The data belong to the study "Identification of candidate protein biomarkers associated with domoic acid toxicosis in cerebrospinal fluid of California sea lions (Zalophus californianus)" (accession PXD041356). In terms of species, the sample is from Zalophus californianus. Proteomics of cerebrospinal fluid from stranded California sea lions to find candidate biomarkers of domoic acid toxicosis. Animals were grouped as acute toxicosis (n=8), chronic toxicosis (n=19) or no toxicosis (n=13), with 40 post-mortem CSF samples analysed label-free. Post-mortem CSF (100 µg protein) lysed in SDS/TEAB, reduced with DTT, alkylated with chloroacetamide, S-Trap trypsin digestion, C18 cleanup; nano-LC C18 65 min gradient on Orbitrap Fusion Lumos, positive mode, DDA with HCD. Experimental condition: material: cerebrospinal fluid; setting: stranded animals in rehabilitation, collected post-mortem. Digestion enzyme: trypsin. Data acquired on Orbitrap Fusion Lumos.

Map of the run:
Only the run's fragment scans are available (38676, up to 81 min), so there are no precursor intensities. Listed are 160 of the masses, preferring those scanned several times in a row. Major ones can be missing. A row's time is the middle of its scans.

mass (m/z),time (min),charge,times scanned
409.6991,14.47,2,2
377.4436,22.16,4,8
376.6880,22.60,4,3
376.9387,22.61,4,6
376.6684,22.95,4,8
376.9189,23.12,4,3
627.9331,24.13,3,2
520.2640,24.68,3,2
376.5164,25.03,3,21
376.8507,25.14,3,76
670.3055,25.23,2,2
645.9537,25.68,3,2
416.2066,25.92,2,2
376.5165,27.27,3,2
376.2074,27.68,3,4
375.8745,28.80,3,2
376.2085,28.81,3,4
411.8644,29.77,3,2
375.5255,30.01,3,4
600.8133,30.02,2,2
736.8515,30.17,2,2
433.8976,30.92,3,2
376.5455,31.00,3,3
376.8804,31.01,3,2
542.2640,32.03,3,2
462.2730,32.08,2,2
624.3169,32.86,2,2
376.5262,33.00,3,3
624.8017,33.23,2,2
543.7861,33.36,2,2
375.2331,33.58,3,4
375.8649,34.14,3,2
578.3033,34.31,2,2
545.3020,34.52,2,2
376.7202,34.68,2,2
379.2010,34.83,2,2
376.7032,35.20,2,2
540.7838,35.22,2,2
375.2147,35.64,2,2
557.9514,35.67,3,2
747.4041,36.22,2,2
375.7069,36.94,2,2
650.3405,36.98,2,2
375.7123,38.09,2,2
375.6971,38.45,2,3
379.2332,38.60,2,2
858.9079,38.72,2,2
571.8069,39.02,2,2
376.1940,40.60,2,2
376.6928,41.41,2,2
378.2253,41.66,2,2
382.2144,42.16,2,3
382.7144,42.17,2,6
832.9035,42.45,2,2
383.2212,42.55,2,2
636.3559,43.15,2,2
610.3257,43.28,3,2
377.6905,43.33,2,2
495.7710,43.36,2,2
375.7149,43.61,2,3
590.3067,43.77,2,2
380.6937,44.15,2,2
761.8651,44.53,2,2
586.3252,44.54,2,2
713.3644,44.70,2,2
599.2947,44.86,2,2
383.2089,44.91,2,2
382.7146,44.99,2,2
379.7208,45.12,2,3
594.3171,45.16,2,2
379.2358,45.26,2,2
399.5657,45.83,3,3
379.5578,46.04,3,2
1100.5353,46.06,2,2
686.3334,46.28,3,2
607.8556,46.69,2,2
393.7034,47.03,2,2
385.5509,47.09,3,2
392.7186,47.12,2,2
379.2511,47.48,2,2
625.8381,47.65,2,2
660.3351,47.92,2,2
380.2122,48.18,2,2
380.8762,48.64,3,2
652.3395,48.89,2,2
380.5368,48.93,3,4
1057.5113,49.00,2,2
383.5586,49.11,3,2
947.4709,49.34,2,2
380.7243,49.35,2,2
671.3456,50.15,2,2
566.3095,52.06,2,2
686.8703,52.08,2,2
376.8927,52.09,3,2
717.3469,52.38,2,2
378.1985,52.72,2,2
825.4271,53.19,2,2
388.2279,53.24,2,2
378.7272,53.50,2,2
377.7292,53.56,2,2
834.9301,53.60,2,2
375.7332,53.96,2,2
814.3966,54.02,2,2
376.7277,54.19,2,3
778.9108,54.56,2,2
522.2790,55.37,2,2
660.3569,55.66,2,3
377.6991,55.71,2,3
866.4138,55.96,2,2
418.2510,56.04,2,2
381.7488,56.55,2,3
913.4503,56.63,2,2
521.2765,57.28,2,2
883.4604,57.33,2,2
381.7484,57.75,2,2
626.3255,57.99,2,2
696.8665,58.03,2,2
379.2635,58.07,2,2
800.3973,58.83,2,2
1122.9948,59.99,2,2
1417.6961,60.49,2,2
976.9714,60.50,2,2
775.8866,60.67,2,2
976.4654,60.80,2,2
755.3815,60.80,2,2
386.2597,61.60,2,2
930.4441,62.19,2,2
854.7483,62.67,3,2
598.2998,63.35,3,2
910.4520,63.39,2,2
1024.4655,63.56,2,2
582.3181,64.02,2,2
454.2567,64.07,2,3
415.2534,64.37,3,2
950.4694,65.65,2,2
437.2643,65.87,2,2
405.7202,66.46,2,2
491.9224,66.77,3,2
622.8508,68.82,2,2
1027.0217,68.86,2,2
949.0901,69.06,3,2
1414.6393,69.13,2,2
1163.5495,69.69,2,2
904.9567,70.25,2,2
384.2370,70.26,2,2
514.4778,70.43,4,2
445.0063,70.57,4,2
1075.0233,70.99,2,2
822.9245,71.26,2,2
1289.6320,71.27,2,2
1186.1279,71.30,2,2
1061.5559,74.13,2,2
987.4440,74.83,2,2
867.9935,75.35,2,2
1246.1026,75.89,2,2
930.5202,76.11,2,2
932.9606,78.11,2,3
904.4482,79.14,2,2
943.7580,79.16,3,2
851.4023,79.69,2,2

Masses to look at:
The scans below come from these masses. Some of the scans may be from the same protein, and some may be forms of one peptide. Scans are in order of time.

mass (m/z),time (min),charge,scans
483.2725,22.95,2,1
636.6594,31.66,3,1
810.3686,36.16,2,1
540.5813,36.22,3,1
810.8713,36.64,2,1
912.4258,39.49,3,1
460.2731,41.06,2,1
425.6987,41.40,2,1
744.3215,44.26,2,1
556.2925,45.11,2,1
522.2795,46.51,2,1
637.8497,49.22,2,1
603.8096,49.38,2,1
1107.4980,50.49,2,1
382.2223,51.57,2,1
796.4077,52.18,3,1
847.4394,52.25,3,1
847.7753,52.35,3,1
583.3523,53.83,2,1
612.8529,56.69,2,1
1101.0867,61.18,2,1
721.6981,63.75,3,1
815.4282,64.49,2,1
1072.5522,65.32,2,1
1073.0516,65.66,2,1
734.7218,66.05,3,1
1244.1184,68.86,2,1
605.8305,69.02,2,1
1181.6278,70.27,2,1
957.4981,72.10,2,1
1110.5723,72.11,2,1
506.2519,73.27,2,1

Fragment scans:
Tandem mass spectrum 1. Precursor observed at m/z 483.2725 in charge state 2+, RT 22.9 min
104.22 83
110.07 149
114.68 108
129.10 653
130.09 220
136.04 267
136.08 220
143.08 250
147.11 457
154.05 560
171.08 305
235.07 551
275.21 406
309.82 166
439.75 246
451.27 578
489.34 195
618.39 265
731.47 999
Candidate: SM[Oxidation]LETIKK
Confidence: 99%
Next best: n/a
Interpreted peaks: y6+ at 731.47, y1-H2O+ at 129.10, precursor-CH4SO++ at 451.27, b2+ at 235.07, y1+ at 147.11, y2+ at 275.21, b2-CH4SO+ at 171.08, y5+ at 618.39, y7++ at 439.75, y1-NH3+ at 130.09, y4+ at 489.34

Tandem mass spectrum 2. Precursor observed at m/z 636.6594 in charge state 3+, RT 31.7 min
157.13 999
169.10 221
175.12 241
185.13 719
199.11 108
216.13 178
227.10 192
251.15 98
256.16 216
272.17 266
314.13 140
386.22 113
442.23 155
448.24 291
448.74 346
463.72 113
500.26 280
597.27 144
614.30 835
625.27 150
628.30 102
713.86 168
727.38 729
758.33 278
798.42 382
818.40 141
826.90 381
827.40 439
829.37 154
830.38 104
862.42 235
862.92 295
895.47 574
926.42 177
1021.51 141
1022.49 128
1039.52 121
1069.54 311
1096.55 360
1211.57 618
Candidate: AIAPESKN[Deamidated]GGSPALNNNPR
Confidence: 98%
Next best: n/a
Interpreted peaks: a2+ at 157.13, y5+ at 614.30, y6+ at 727.38, b2+ at 185.13, y12+ at 1211.57, y8+ at 895.47, y16++ isotope at 827.40, y7+ at 798.42, y16++ at 826.90, y11+ at 1096.55, y17++ isotope at 862.92, y8++ at 448.24, y4+ at 500.26, y2+ at 272.17, y1+ at 175.12, y17++ at 862.42, int AP at 169.10, b3+ at 256.16, int PE at 227.10, int SK at 216.13, y14++ at 713.86, int PESK at 442.23, y5-NH3+ at 597.27, y16-NH3++ at 818.40, y10-H2O+ at 1021.51, int PES at 314.13, y10-NH3+ at 1022.49, y10+ at 1039.52, y3+ at 386.22, int PE-CO at 199.11

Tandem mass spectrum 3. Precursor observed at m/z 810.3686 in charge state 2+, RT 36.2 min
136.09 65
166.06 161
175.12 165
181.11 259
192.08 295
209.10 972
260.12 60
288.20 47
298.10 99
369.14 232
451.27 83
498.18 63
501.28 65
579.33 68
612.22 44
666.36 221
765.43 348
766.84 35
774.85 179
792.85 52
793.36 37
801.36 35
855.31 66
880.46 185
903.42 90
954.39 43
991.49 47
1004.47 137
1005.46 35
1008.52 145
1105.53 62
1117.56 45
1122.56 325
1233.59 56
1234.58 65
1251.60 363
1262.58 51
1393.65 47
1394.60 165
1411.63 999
Candidate: AHC[Carbamidomethyl]ENQDVSQYIR
Confidence: 99%
Next best: n/a
Interpreted peaks: y11+ at 1411.63, b2+ at 209.10, y10+ at 1251.60, y6+ at 765.43, y9+ at 1122.56, a2+ at 181.11, b3+ at 369.14, y5+ at 666.36, y7+ at 880.46, y12++ at 774.85, y1+ at 175.12, y11-NH3+ at 1394.60, y8+ at 1008.52, int HC[Carbamidomethyl] at 298.10, y3+ at 451.27, y4+ at 579.33, b7+ at 855.31, y10-NH3+ at 1234.58, b4+ at 498.18, y9-NH3+ at 1105.53, y10-H2O+ at 1233.59, y2+ at 288.20, y8-NH3+ at 991.49, b5+ at 612.22, precursor-H2O++ at 801.36

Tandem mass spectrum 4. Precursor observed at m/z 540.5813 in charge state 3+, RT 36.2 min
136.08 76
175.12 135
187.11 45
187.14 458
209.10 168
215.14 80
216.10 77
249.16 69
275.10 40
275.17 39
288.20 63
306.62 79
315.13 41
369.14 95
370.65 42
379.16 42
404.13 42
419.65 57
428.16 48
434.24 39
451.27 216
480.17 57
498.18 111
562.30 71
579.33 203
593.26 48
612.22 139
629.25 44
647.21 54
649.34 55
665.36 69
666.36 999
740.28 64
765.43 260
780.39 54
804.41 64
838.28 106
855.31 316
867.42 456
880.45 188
The same neutral mass as scan 3, at another charge and at about the same time. The peaks in common include scan 3's b7+, y1+, y2+, y3+, y4+, y5+, y6+ and y7+.
Candidate: AHC[Carbamidomethyl]ENQDVSQYIR
Confidence: 99%
Next best: n/a
Interpreted peaks: y5+ at 666.36, b7+ at 855.31, y6+ at 765.43, y3+ at 451.27, y4+ at 579.33, y7+ at 880.45, b2+ at 209.10, b5+ at 612.22, y1+ at 175.12, b4+ at 498.18, b7-NH3+ at 838.28, b3+ at 369.14, b5++ at 306.62, int SQ at 216.10, imm(Y) at 136.08, y4-NH3+ at 562.30, b6+ at 740.28, y2+ at 288.20, b7-NH3++ at 419.65, y5-NH3+ at 649.34, b7++ at 428.16, int VS at 187.11, int C[Carbamidomethyl]EN at 404.13, int SQY at 379.16, b6++ at 370.65, y3-NH3+ at 434.24

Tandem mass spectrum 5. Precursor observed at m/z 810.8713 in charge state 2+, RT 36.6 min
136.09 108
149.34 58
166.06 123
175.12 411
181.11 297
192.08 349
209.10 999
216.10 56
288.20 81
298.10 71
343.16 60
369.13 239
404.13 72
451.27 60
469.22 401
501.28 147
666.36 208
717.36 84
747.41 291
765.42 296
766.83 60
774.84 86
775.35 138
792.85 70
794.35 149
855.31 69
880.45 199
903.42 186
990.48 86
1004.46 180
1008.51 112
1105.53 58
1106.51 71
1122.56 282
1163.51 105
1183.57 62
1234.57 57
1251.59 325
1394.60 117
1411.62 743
Candidate: AHC[Carbamidomethyl]ENQDVSQYIR isolated at M+1
Confidence: 99%
Next best: n/a
Interpreted peaks: b2+ at 209.10, y11+ at 1411.62, y1+ at 175.12, y10+ at 1251.59, a2+ at 181.11, y6+ at 765.42, y6-H2O+ at 747.41, y9+ at 1122.56, b3+ at 369.13, y5+ at 666.36, y7+ at 880.45, y12++ isotope at 775.35, y11-NH3+ at 1394.60, y8+ at 1008.51, y12++ at 774.84, y2+ at 288.20, int C[Carbamidomethyl]EN at 404.13, int HC[Carbamidomethyl] at 298.10, b7+ at 855.31, int QDV at 343.16, y3+ at 451.27, y9-NH3+ at 1105.53, y10-NH3+ at 1234.57, int SQ at 216.10

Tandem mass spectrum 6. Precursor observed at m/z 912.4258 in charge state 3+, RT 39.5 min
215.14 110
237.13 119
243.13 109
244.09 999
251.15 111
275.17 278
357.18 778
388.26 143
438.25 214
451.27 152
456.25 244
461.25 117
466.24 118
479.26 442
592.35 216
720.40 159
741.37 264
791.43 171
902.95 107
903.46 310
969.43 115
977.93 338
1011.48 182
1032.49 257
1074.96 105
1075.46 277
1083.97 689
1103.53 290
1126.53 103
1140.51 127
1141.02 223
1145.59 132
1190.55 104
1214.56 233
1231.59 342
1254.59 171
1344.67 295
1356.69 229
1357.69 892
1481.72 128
Candidate: DQLVIPDGQEEEQGADEEGRHQQK
Confidence: 90%
Next best: n/a
Interpreted peaks: b2+ at 244.09, b3+ at 357.18, y19++ at 1083.97, y17++ at 977.93, y2+ at 275.17, y19-NH3++ at 1075.46, b4+ at 456.25, y20++ isotope at 1141.02, y8+ at 1011.48, y11+ at 1254.59, y20++ at 1140.51, y17-NH3++ at 969.43, y19-H2O++ at 1074.96, y9+ at 1126.53
Probably co-isolated: EIVHIQAGQC[Carbamidomethyl]GNQIGAK, 2+, precursor 911.97. Ions: b2+ at 243.13, y4+ at 388.26, b4+ at 479.26, b5+ at 592.35, b6+ at 720.40, y10+ at 1032.49, y11+ at 1103.53, y12+ at 1231.59, y13+ at 1344.67, y14+ at 1481.72

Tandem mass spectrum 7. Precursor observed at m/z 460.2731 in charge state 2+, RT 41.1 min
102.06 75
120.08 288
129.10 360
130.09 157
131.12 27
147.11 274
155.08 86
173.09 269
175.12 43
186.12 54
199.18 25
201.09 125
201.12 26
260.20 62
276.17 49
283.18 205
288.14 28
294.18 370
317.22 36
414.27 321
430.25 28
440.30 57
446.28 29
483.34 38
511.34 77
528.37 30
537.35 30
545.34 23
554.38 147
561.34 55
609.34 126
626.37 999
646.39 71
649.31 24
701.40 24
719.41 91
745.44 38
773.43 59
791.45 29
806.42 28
Candidate: RLGLADFK
Confidence: 99%
Next best: n/a
Interpreted peaks: b6+ at 626.37, y2+ at 294.18, y1-H2O+ at 129.10, imm(F) at 120.08, y1+ at 147.11, y1-NH3+ at 130.09, b6-NH3+ at 609.34, b5+ at 511.34, b7+ at 773.43, b4+ at 440.30, y2-H2O+ at 276.17, a5+ at 483.34, a7+ at 745.44

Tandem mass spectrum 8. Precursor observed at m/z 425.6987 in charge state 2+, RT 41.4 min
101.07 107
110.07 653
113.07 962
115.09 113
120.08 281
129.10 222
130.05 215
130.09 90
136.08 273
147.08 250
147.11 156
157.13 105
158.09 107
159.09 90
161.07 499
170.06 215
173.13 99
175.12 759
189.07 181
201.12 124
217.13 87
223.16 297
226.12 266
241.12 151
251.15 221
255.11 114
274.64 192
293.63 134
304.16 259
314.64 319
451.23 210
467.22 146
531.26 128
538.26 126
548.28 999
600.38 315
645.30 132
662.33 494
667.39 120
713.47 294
Candidate: GMNPFER
Confidence: 99%
Next best: n/a
Interpreted peaks: y4+ at 548.28, y1+ at 175.12, a2+ at 161.07, y5+ at 662.33, imm(F) at 120.08, y2+ at 304.16, y3+ at 451.23, y4++ at 274.64, b2+ at 189.07, y5-NH3+ at 645.30, y4-NH3+ at 531.26, y1-NH3+ at 158.09

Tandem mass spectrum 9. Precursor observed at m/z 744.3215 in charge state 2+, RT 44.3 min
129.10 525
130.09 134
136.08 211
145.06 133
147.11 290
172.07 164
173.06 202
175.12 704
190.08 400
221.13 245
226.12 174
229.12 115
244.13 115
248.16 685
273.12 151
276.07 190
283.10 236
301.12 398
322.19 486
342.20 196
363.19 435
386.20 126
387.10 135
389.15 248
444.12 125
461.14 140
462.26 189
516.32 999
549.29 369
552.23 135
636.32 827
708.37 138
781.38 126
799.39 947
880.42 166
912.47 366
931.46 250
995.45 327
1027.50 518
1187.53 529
Candidate: N[Deamidated]GQC[Carbamidomethyl]DLYSSVDTK
Confidence: 95%
Next best: n/a
Interpreted peaks: y7+ at 799.39, y6+ at 636.32, y2+ at 248.16, y10+ at 1187.53, y1-H2O+ at 129.10, y9+ at 1027.50, y3+ at 363.19, b3+ at 301.12, y5+ at 549.29, y8+ at 912.47, y1+ at 147.11, b3-H2O+ at 283.10, imm(Y) at 136.08, b2+ at 173.06, int C[Carbamidomethyl]D at 276.07, y4+ at 462.26, a3+ at 273.12, b4+ at 461.14, y1-NH3+ at 130.09, a2+ at 145.06, y7-H2O+ at 781.38, b4-NH3+ at 444.12, int DL at 229.12

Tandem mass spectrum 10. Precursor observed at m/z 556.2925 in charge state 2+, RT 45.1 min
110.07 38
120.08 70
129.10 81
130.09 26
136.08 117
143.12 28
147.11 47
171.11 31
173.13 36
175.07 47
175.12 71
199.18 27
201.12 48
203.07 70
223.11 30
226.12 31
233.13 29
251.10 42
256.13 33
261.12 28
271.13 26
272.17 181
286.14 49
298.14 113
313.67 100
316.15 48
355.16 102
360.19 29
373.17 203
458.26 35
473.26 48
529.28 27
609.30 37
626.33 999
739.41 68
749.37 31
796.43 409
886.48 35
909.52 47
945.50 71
Candidate: DSLGLPQEPR
Confidence: 99%
Next best: n/a
Interpreted peaks: y5+ at 626.33, y7+ at 796.43, b4+ at 373.17, y2+ at 272.17, b3-H2O+ at 298.14, b4-H2O+ at 355.16, y5++ at 313.67, y1+ at 175.12, b2+ at 203.07, y6+ at 739.41, b3+ at 316.15, int SL at 201.12, y8+ at 909.52, a2+ at 175.07, y5-NH3+ at 609.30, int SL-CO at 173.13, int PQ at 226.12, int LG at 171.11, int LG-CO at 143.12, y4+ at 529.28

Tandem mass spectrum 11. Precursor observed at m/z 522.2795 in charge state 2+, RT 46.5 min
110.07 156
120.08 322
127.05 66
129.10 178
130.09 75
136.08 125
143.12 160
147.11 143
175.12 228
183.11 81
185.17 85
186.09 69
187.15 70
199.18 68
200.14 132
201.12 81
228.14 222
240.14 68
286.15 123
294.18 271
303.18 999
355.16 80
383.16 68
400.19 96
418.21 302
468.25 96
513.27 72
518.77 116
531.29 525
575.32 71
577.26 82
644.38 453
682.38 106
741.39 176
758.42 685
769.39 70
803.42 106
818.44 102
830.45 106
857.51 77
Candidate: GDINLLDQR
Confidence: 99%
Next best: n/a
Interpreted peaks: y2+ at 303.18, y6+ at 758.42, y4+ at 531.29, y5+ at 644.38, y3+ at 418.21, y1+ at 175.12, int IN at 228.14, y6-NH3+ at 741.39, int IN-CO at 200.14, b4+ at 400.19, b5+ at 513.27, b4-NH3+ at 383.16

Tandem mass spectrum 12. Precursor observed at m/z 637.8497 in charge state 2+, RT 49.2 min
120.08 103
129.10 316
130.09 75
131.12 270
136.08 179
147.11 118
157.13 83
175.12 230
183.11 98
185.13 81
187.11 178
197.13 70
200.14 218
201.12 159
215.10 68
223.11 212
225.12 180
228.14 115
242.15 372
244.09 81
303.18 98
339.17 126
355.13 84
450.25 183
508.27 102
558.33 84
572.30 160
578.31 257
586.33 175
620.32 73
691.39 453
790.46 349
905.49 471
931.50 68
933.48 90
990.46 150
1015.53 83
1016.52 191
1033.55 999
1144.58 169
Candidate: LQQDVLQFQR
Confidence: 99%
Next best: n/a
Interpreted peaks: y8+ at 1033.55, y7+ at 905.49, y5+ at 691.39, b2+ at 242.15, y6+ at 790.46, y4+ at 578.31, y1+ at 175.12, y8-NH3+ at 1016.52, y3+ at 450.25, b2-NH3+ at 225.12, int DV-CO at 187.11, y9-NH3+ at 1144.58, y9-H2O++ at 572.30, imm(F) at 120.08, y8-H2O++ at 508.27, y2+ at 303.18, y8-H2O+ at 1015.53, int QD at 244.09, int DV at 215.10

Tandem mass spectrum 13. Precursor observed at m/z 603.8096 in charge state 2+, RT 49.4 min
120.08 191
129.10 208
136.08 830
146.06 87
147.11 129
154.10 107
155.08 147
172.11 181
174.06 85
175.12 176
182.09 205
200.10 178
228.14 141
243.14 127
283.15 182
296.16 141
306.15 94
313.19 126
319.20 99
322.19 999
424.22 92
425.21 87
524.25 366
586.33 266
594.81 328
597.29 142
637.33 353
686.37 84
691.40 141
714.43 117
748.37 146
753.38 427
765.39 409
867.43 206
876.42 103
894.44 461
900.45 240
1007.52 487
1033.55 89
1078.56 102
Candidate: QALEQISDFR
Confidence: 99%
Next best: n/a
Interpreted peaks: y2+ at 322.19, y8+ at 1007.52, y7+ at 894.44, b7-NH3+ at 753.38, y6+ at 765.39, y4+ at 524.25, y5+ at 637.33, precursor-H2O++ at 594.81, b8-H2O+ at 867.43, b2-H2O+ at 182.09, imm(F) at 120.08, a2+ at 172.11, b2+ at 200.10, y1+ at 175.12, y6-NH3+ at 748.37, b3-NH3+ at 296.16, int LE at 243.14, b3+ at 313.19, y7-H2O+ at 876.42, y9+ at 1078.56, b4-H2O+ at 424.22, b4-NH3+ at 425.21
Probably co-isolated: AAYFGVYDTAK, 2+, precursor 603.30. Ions: y1+ at 147.11, b3+ at 306.15, y3+ at 319.20, y5+ at 597.29, y8+ at 900.45

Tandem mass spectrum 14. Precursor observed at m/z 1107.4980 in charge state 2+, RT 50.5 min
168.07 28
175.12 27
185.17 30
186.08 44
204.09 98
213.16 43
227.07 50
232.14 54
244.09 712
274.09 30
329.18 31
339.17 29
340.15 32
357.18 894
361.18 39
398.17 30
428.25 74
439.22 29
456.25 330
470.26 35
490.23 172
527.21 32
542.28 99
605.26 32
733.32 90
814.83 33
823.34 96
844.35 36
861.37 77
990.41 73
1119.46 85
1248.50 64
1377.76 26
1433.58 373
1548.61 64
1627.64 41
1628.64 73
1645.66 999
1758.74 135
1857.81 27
Relative to scan 6, this peptide measures about 521.27 Da lighter. Shared peaks include scan 6's b2+, b3+ and b4+. Moved by the same mass, divided by the ion's charge: scan 6's y9+ to 605.26 (y5+ here), y11+ to 733.32 (y7+ here), y19++ to 823.34 (y15++ here).
Candidate: DQLVIPDGQEEEQGADEEGR
Confidence: 99%
Next best: n/a
Interpreted peaks: y15+ at 1645.66, b3+ at 357.18, b2+ at 244.09, y13+ at 1433.58, b4+ at 456.25, y4+ at 490.23, y16+ at 1758.74, y15++ at 823.34, y7+ at 733.32, y10+ at 1119.46, y8+ at 861.37, a4+ at 428.25, y15-NH3+ at 1628.64, y9+ at 990.41, y11+ at 1248.50, y14+ at 1548.61, y2+ at 232.14, b2-NH3+ at 227.07, int LV at 213.16, y15-H2O+ at 1627.64, y3+ at 361.18, b3-NH3+ at 340.15, y5+ at 605.26, int PDGQE at 527.21, a3+ at 329.18, int PDGQ at 398.17, int LV-CO at 185.17, b4-NH3+ at 439.22, b3-H2O+ at 339.17, y1+ at 175.12, y17+ at 1857.81

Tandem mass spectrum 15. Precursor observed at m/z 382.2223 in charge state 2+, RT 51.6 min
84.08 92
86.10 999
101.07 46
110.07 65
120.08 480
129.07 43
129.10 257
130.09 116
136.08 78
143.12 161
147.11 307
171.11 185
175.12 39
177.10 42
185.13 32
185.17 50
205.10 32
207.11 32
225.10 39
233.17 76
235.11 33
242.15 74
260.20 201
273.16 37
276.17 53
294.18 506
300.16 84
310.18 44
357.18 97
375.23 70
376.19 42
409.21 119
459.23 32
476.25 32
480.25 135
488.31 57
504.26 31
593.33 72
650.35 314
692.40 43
Candidate: LGLADFK
Confidence: 99%
Next best: n/a
Interpreted peaks: imm(L/I) at 86.10, y2+ at 294.18, imm(F) at 120.08, y6+ at 650.35, y1+ at 147.11, y1-H2O+ at 129.10, b2+ at 171.11, a2+ at 143.12, y4+ at 480.25, y3+ at 409.21, y1-NH3+ at 130.09, int GLAD at 357.18, imm(K-NH3) at 84.08, int LAD at 300.16, int GLA at 242.15, y5+ at 593.33, y2-H2O+ at 276.17, int LA at 185.13

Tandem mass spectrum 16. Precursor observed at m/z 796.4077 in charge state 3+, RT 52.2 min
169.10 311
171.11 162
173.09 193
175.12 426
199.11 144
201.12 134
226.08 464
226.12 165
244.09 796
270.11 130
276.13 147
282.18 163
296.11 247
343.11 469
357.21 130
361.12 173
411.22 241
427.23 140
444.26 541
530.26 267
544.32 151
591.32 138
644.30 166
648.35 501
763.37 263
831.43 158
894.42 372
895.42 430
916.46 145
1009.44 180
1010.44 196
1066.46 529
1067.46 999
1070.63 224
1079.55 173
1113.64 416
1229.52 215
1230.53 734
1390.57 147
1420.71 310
Candidate: TQELNTLRDENAGLTADLQQR isolated at M+1
Confidence: 35%
Next best: VETIGDHAYMVASGLPRRNGSR isolated at M+1, probability 20%; something unlisted, probability 45%
Interpreted peaks for the leading candidate: y1+ at 175.12, y7+ at 831.43, y4+ at 544.32

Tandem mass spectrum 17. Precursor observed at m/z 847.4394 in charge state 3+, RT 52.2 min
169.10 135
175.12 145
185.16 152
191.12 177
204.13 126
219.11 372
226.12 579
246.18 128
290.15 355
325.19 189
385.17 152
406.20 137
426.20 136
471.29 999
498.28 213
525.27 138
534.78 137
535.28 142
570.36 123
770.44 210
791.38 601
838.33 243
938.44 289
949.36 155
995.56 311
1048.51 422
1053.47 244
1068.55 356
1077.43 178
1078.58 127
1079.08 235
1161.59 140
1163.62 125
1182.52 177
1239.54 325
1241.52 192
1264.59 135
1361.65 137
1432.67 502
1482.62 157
Candidate: APSEPQPRPEEVDLPQAEVPQVK
Confidence: 90%
Next best: n/a
Interpreted peaks: y4+ at 471.29, b13+ at 1432.67, y9+ at 995.56, y19++ isotope at 1079.08, y9++ at 498.28, y7+ at 770.44, int VPQ at 325.19, b4+ at 385.17, int PQAEV at 525.27, int PQAE at 426.20, b2+ at 169.10, y2+ at 246.18, y19++ at 1078.58, y5+ at 570.36

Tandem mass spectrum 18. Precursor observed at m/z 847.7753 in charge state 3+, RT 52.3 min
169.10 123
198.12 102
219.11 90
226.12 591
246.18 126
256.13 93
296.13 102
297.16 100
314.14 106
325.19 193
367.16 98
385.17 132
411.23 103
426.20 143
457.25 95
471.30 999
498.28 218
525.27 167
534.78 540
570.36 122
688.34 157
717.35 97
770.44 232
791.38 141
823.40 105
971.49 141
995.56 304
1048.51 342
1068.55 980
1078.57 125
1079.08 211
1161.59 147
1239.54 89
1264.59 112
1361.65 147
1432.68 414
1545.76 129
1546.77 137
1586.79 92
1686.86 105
Candidate: APSEPQPRPEEVDLPQAEVPQVK isolated at M+1
Confidence: 90%
Next best: n/a
Interpreted peaks: y4+ at 471.30, b13+ at 1432.68, y9+ at 995.56, y7+ at 770.44, y9++ at 498.28, y19++ isotope at 1079.08, int VPQ at 325.19, int PQAEV at 525.27, int PQAE at 426.20, b14+ isotope at 1546.77, b4+ at 385.17, b14+ at 1545.76, y2+ at 246.18, y19++ at 1078.57, b2+ at 169.10, y5+ at 570.36, int PSE at 314.14, int PSE-H2O at 296.13, int PQA at 297.16, b4-H2O+ at 367.16, b3+ at 256.13

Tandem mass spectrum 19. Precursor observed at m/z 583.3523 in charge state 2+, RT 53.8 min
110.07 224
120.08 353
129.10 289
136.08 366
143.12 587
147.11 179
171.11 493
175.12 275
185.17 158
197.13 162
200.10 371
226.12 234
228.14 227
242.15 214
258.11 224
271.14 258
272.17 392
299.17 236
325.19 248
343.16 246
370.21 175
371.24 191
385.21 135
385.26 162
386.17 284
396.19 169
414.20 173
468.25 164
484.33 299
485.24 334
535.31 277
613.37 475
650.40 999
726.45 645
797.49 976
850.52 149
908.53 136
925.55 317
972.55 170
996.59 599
Candidate: TTLSLPPPALR
Confidence: 90%
Next best: n/a
Interpreted peaks: y6+ at 650.40, y1+ at 175.12, y8+ at 850.52, b4-H2O+ at 385.21
Probably co-isolated: AVAQALEVIPR, 2+, precursor 583.85. Ions: b2+ at 171.11, b3+ at 242.15, y2+ at 272.17, b4+ at 370.21, y3+ at 385.26, y4+ at 484.33, y5+ at 613.37, y6+ at 726.45, y7+ at 797.49, y8+ at 925.55, y9+ at 996.59

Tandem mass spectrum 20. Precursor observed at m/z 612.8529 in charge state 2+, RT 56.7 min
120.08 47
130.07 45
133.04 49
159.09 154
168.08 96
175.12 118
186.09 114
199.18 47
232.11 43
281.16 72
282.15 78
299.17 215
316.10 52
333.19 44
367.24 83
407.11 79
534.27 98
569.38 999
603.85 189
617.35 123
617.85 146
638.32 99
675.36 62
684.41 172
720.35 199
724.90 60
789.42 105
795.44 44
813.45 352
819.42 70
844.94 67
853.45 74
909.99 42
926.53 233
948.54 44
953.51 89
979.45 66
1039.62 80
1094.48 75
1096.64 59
Candidate: QGLIEDPALIR
Confidence: 99%
Next best: n/a
Interpreted peaks: y5+ at 569.38, y7+ at 813.45, y8+ at 926.53, b3+ at 299.17, precursor-H2O++ at 603.85, y6+ at 684.41, y1+ at 175.12, b2+ at 186.09, b6-H2O+ at 638.32, b2-H2O+ at 168.08, y9+ at 1039.62, b3-NH3+ at 282.15, b3-H2O+ at 281.16, y10+ at 1096.64, y7-H2O+ at 795.44
Probably co-isolated: MDC[Carbamidomethyl]VWSNWK, 2+, precursor 613.26. Ions: y2+ at 333.19, b3+ at 407.11, y4+ at 534.27, y5+ at 720.35, y6+ at 819.42, y7+ at 979.45, y8+ at 1094.48

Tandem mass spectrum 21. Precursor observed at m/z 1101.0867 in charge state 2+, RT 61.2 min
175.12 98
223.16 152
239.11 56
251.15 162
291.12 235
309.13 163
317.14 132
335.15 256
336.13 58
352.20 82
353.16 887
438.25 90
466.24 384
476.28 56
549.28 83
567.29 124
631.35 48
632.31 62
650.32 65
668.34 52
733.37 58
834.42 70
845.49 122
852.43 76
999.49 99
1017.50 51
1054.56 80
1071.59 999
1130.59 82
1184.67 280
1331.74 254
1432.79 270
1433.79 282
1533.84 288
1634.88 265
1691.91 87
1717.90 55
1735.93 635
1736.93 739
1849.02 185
Candidate: NTHITTTTFIPEQIQTLSR
Confidence: 99%
Next best: n/a
Interpreted peaks: y9+ at 1071.59, b3+ at 353.16, y15+ isotope at 1736.93, y15+ at 1735.93, b4+ at 466.24, y13+ at 1533.84, y12+ isotope at 1433.79, y10+ at 1184.67, y12+ at 1432.79, y14+ at 1634.88, b3-H2O+ at 335.15, y11+ at 1331.74, y16+ at 1849.02, int HI at 251.15, int HI-CO at 223.16, b5+ at 567.29, y7+ at 845.49, b9-H2O+ at 999.49, y1+ at 175.12, a4+ at 438.25, b5-H2O+ at 549.28, b10+ at 1130.59, int THI at 352.20, y9-NH3+ at 1054.56, b8-H2O+ at 852.43, b6-H2O+ at 650.32, b3-NH3+ at 336.13, y4+ at 476.28, int TH at 239.11, b6+ at 668.34, b9+ at 1017.50

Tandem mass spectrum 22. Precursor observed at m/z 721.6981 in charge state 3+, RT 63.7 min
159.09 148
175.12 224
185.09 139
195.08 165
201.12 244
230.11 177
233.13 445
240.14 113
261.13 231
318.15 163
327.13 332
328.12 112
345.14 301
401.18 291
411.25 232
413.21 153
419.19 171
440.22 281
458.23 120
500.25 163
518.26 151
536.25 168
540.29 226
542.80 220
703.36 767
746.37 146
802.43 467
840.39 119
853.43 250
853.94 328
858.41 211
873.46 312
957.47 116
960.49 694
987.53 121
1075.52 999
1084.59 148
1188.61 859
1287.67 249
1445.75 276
Candidate: QTDIPYGTVLDSAVYEHVR
Confidence: 99%
Next best: n/a
Interpreted peaks: y9+ at 1075.52, y10+ at 1188.61, y5+ at 703.36, y8+ at 960.49, y6+ at 802.43, int PY-CO at 233.13, b3-H2O+ at 327.13, y15++ isotope at 853.94, y7+ at 873.46, b3+ at 345.14, b4-H2O+ at 440.22, y13+ at 1445.75, y15++ at 853.43, y11+ at 1287.67, int TV at 201.12, y3+ at 411.25, int PY at 261.13, y4+ at 540.29, y1+ at 175.12, b8-H2O+ at 858.41, b2+ at 230.11, int PYGT at 419.19, int PYG at 318.15, int PYGTV at 518.26, b4+ at 458.23, b9-H2O+ at 957.47, b3-NH3+ at 328.12

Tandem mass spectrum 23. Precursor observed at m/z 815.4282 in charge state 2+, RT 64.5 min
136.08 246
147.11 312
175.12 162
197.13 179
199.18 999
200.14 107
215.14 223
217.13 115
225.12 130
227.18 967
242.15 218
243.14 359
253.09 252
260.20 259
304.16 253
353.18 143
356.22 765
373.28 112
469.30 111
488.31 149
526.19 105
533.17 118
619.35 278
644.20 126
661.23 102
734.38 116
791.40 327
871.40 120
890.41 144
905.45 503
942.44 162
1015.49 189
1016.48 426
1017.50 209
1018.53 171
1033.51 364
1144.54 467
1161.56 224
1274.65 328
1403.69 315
Candidate: ILELQQNGDMDILK
Confidence: 99%
Next best: n/a
Interpreted peaks: a2+ at 199.18, b2+ at 227.18, b3+ at 356.22, y8+ at 905.45, y10-NH3+ at 1144.54, y9-NH3+ at 1016.48, y9+ at 1033.51, int LE at 243.14, y11+ at 1274.65, y7+ at 791.40, y12+ at 1403.69, y1+ at 147.11, y5+ at 619.35, y2+ at 260.20, y10+ at 1161.56, int LE-CO at 215.14, int LQ at 242.15, y9-H2O+ at 1015.49, y4+ at 488.31, int LE-H2O at 225.12, y6+ at 734.38, y3+ at 373.28, b4+ at 469.30

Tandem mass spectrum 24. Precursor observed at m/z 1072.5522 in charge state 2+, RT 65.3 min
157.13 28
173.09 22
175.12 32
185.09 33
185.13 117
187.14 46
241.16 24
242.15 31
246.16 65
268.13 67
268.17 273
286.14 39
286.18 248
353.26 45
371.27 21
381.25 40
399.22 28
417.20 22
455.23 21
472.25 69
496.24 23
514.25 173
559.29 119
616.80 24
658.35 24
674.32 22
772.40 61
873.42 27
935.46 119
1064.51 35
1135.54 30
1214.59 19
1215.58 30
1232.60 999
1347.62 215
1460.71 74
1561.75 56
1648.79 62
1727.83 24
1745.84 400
Candidate: LATLPSTLDPAEYNVSPEAR
Confidence: 99%
Next best: n/a
Interpreted peaks: y11+ at 1232.60, y16+ at 1745.84, b3-H2O+ at 268.17, b3+ at 286.18, y12+ at 1347.62, int PSTLD at 514.25, y5+ at 559.29, y8+ at 935.46, b2+ at 185.13, y13+ at 1460.71, y4+ at 472.25, int PST-H2O at 268.13, y2+ at 246.16, y15+ at 1648.79, y7+ at 772.40, y14+ at 1561.75, b4-H2O+ at 381.25, int PST at 286.14, y9+ at 1064.51, int PS at 185.09, y1+ at 175.12, y11-NH3+ at 1215.58, y10+ at 1135.54, int TLPS at 399.22, a2+ at 157.13, y16++ at 873.42, y6+ at 658.35, y11++ at 616.80, y16-H2O+ at 1727.83, int STLD at 417.20, y12++ at 674.32, int AT at 173.09, y4-NH3+ at 455.23, y11-H2O+ at 1214.59

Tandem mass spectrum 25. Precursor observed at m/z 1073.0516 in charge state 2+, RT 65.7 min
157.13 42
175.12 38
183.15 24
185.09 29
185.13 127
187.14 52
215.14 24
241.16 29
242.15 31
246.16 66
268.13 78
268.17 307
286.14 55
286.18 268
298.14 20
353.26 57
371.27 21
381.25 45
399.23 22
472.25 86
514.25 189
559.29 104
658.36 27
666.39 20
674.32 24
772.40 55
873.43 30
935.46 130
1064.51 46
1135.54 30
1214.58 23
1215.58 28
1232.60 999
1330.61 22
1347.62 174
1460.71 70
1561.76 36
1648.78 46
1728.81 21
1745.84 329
Candidate: LATLPSTLDPAEYNVSPEAR isolated at M+1
Confidence: 99%
Next best: n/a
Interpreted peaks: y11+ at 1232.60, y16+ at 1745.84, b3-H2O+ at 268.17, b3+ at 286.18, int PSTLD at 514.25, y12+ at 1347.62, y8+ at 935.46, b2+ at 185.13, y5+ at 559.29, y4+ at 472.25, int PST-H2O at 268.13, y13+ at 1460.71, y2+ at 246.16, int PST at 286.14, y7+ at 772.40, int TL-CO at 187.14, y9+ at 1064.51, y15+ at 1648.78, b4-H2O+ at 381.25, a2+ at 157.13, y1+ at 175.12, y14+ at 1561.76, y16++ at 873.43, y10+ at 1135.54, int PS at 185.09, y11-NH3+ at 1215.58, y6+ at 658.36, int TL at 215.14, y12++ at 674.32, y11-H2O+ at 1214.58, y12-NH3+ at 1330.61, int TLPS at 399.23, y16-NH3+ at 1728.81, int PAE at 298.14, b7-H2O+ at 666.39

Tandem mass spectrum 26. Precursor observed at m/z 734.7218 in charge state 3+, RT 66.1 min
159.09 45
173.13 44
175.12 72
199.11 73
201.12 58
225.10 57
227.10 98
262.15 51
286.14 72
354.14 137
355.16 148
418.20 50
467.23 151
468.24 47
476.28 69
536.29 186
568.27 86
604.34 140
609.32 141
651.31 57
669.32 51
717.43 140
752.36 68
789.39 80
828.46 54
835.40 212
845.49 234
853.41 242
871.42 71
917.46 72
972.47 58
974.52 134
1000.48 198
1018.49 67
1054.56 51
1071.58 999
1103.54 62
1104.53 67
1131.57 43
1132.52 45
Compared with scan 21, the neutral mass is about 0.98 Da heavier. Shared peaks include that scan's y1+, y4+, y7+ and y9+. Moved by the same mass: scan 21's b3+ to 354.14, b4+ to 467.23, b5+ to 568.27, b6+ to 669.32, b9+ to 1018.49.
Candidate: N[Deamidated]THITTTTFIPEQIQTLSR
Confidence: 98%
Next best: n/a
Interpreted peaks: y9+ at 1071.58, b8-H2O+ at 853.41, y7+ at 845.49, b9-H2O+ at 1000.48, y9++ at 536.29, b4+ at 467.23, int PEQ at 355.16, y5+ at 604.34, y6+ at 717.43, b3+ at 354.14, y8+ at 974.52, int PE at 227.10, b5+ at 568.27, int PE-CO at 199.11, y1+ at 175.12, b8+ at 871.42, y4+ at 476.28, b7-H2O+ at 752.36, b9+ at 1018.49, int LS at 201.12, b6-H2O+ at 651.31, y7-NH3+ at 828.46, y9-NH3+ at 1054.56, b6+ at 669.32, y2+ at 262.15, int LS-CO at 173.13, b10+ at 1131.57

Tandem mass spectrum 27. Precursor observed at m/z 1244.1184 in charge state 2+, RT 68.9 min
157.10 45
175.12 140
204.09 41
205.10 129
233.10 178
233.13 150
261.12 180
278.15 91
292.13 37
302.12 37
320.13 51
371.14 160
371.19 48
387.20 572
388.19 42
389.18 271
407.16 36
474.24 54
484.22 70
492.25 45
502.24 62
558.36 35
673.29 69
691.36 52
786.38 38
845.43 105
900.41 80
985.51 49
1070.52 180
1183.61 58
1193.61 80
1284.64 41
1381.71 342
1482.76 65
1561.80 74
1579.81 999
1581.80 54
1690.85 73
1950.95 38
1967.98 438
Candidate: TMSSIPYQPTPTLGLNLGNDPDR
Confidence: 99%
Next best: n/a
Interpreted peaks: y15+ at 1579.81, y3+ at 387.20, y18+ at 1967.98, y13+ at 1381.71, int PYQ at 389.18, int PY at 261.12, y10+ at 1070.52, b2+ at 233.10, int PY-CO at 233.13, y1+ at 175.12, a2+ at 205.10, y16-H2O++ at 845.43, y8+ at 900.41, y15-H2O+ at 1561.80, y16-NH3+ at 1690.85, y6+ at 673.29, y14+ at 1482.76, b5-H2O+ at 502.24, y11+ at 1183.61, y13++ at 691.36, b3+ at 320.13, y7+ at 786.38, y18-NH3+ at 1950.95, a3+ at 292.13, b3-H2O+ at 302.12, b4+ at 407.16

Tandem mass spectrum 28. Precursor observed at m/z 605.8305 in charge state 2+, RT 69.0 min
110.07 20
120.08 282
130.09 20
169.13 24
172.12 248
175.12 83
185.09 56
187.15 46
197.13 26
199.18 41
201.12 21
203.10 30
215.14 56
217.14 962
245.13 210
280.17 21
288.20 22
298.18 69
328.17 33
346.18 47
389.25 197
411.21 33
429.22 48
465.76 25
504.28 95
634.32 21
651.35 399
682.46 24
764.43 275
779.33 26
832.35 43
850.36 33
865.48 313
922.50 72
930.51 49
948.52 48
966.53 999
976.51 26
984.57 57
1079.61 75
Candidate: MITTLFDTLR
Confidence: 99%
Next best: n/a
Interpreted peaks: y8+ at 966.53, a2+ at 217.14, y5+ at 651.35, y7+ at 865.48, imm(F) at 120.08, y6+ at 764.43, b2+ at 245.13, y3+ at 389.25, y4+ at 504.28, y1+ at 175.12, y9+ at 1079.61, int IT at 215.14, int TT-H2O at 185.09, b4-H2O+ at 429.22, y8-H2O+ at 948.52, b3+ at 346.18, int IT-CO at 187.15, b3-H2O+ at 328.17, int TT at 203.10, int IT-H2O at 197.13, y2+ at 288.20, y5-NH3+ at 634.32

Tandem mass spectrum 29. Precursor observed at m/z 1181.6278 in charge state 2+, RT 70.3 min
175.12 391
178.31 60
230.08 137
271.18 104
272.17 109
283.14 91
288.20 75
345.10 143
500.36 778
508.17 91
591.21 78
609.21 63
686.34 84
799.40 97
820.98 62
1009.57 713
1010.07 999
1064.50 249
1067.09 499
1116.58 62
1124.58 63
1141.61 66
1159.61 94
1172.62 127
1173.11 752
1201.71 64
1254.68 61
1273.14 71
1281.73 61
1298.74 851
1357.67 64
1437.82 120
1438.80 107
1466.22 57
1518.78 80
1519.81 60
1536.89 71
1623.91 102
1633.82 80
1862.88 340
Candidate: NDDYTLSVRPPVYLNDVILR
Confidence: 99%
Next best: n/a
Interpreted peaks: y17++ isotope at 1010.07, y11+ at 1298.74, y4+ at 500.36, precursor-NH3++ at 1173.11, y17++ at 1009.57, y18++ at 1067.09, y1+ at 175.12, b16+ at 1862.88, b9+ at 1064.50, b3+ at 345.10, b2+ at 230.08, precursor-H2O++ at 1172.62, y12-NH3+ at 1437.82, y2-NH3+ at 271.18, y14-NH3+ at 1623.91, b4+ at 508.17, b14+ at 1633.82, b5-H2O+ at 591.21, y2+ at 288.20, y13-NH3+ at 1536.89, b12+ at 1357.67, b5+ at 609.21, y14++ at 820.98, y11-NH3+ at 1281.73

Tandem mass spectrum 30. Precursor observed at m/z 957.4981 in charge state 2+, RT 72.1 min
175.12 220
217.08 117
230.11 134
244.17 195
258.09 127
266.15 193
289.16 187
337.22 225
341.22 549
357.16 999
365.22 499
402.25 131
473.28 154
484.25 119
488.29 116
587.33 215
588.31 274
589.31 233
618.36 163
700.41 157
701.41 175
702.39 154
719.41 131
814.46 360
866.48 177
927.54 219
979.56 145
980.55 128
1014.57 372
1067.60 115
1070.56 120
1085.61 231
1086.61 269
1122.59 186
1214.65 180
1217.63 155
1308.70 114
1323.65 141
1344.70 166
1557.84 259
Candidate: unidentified

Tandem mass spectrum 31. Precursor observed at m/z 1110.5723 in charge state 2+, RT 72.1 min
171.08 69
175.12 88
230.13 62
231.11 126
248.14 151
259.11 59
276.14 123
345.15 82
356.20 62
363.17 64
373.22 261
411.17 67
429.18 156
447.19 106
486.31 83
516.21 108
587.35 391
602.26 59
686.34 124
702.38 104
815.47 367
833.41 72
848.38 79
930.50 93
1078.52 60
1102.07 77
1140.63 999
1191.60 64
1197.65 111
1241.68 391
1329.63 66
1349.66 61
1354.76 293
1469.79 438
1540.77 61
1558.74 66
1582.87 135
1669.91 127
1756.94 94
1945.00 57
Candidate: QFSTSSIDLTPLDIDTLPTR
Confidence: 99%
Next best: n/a
Interpreted peaks: y10+ at 1140.63, y13+ at 1469.79, y5+ at 587.35, y11+ at 1241.68, y7+ at 815.47, y12+ at 1354.76, y3+ at 373.22, a2+ at 248.14, y14+ at 1582.87, y15+ at 1669.91, b2+ at 276.14, b4-NH3+ at 447.19, y6+ at 702.38, y16+ at 1756.94, y8+ at 930.50, y1+ at 175.12, y4+ at 486.31, b3-H2O+ at 345.15, b8-H2O+ at 848.38, precursor-NH3++ at 1102.07, b3+ at 363.17, y3-NH3+ at 356.20, b2-NH3+ at 259.11, b18+ at 1945.00

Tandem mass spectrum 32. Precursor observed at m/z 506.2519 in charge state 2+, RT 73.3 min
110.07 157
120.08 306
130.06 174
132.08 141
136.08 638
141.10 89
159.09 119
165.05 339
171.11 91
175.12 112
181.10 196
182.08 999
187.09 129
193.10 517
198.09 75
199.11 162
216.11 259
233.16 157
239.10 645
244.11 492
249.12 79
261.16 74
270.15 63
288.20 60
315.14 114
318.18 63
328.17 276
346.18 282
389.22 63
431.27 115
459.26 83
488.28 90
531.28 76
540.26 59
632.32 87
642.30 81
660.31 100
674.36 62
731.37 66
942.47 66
Candidate: GWAPTFIGY
Confidence: 99%
Next best: n/a
Interpreted peaks: y1+ at 182.08, y2+ at 239.10, imm(Y) at 136.08, b2+ at 244.11, imm(F) at 120.08, int PTF at 346.18, int PTF-H2O at 328.17, a2+ at 216.11, int PT-H2O at 181.10, int PT at 199.11, int FI-CO at 233.16, imm(W) at 159.09, b3+ at 315.14, b6+ at 660.31, int IG at 171.11, a6+ at 632.32, int PTFI at 459.26, b6-H2O+ at 642.30, int TF at 249.12, int FI at 261.16, int FIG at 318.18, int APT at 270.15

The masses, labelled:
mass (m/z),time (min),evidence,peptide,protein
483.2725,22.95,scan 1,SM[Oxidation]LETIKK,GRID2
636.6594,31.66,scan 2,AIAPESKN[Deamidated]GGSPALNNNPR,PLPP3
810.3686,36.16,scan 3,AHC[Carbamidomethyl]ENQDVSQYIR,LYZ
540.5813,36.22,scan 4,AHC[Carbamidomethyl]ENQDVSQYIR,LYZ
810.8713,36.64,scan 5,AHC[Carbamidomethyl]ENQDVSQYIR isolated at M+1,LYZ
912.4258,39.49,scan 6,DQLVIPDGQEEEQGADEEGRHQQK,GOLM1
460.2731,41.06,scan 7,RLGLADFK,LYZ
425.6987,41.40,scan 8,GMNPFER,GRID2
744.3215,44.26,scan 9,N[Deamidated]GQC[Carbamidomethyl]DLYSSVDTK,GRID2
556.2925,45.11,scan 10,DSLGLPQEPR,GOLM1
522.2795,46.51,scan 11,GDINLLDQR,GOLM1
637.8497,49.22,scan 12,LQQDVLQFQR,GOLM1
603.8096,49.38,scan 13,QALEQISDFR,GRID2
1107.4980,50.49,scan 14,DQLVIPDGQEEEQGADEEGR,GOLM1
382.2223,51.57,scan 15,LGLADFK,LYZ
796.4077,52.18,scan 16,TQELNTLRDENAGLTADLQQR isolated at M+1 (only a guess),"GRIPAP1, if the peptide is right"
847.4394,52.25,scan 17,APSEPQPRPEEVDLPQAEVPQVK,GOLM1
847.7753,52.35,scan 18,APSEPQPRPEEVDLPQAEVPQVK isolated at M+1,GOLM1
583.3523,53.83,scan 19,TTLSLPPPALR,PLPP3
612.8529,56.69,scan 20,QGLIEDPALIR,NDUFB4
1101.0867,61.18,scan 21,NTHITTTTFIPEQIQTLSR,GRID2
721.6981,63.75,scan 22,QTDIPYGTVLDSAVYEHVR,GRID2
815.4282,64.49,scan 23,ILELQQNGDMDILK,GRID2
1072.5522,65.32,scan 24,LATLPSTLDPAEYNVSPEAR,NDUFB4
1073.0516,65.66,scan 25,LATLPSTLDPAEYNVSPEAR isolated at M+1,NDUFB4
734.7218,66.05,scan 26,N[Deamidated]THITTTTFIPEQIQTLSR,GRID2
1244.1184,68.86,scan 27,TMSSIPYQPTPTLGLNLGNDPDR,GRID2
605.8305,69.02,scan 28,MITTLFDTLR,GRID2
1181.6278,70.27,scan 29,NDDYTLSVRPPVYLNDVILR,GRID2
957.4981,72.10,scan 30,unassigned,-
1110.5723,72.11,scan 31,QFSTSSIDLTPLDIDTLPTR,GRID2
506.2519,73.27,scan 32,GWAPTFIGY,SLC25A3

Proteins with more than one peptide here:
- Scans 1, 8, 9, 13, 21, 22, 23, 26, 27, 28, 29 and 31: 11 peptides of Glutamate receptor (GRID2, A0A6J2DJ09). These scans cover residues 139-158, 207-216, 368-375, 674-692, 695-701, 788-801, 808-820, 894-942 and 981-1003 of its 1007 residues.
- Scans 2 and 19: 2 peptides of Phospholipid phosphatase 3 (PLPP3, A0A6J2E3F5). These scans cover residues 9-27 and 283-293 of its 312 residues.
- Scans 3, 4, 5, 7 and 15: 3 peptides of lysozyme (LYZ, A0A6J2D233). These scans cover residues 32-39 and 132-144 of its 148 residues.
- Scans 6, 10, 11, 12, 14, 17 and 18: 6 peptides of Golgi membrane protein 1 isoform X1 (GOLM1, A0A6J2EV65). These scans cover residues 134-143, 202-224, 268-277, 324-347 and 388-396 of its 403 residues.
- Scans 20, 24 and 25: 2 peptides of NADH dehydrogenase [ubiquinone] 1 beta subcomplex subunit 4 (NDUFB4, A0A6J2CET3). These scans cover residues 11-30 and 57-67 of its 129 residues.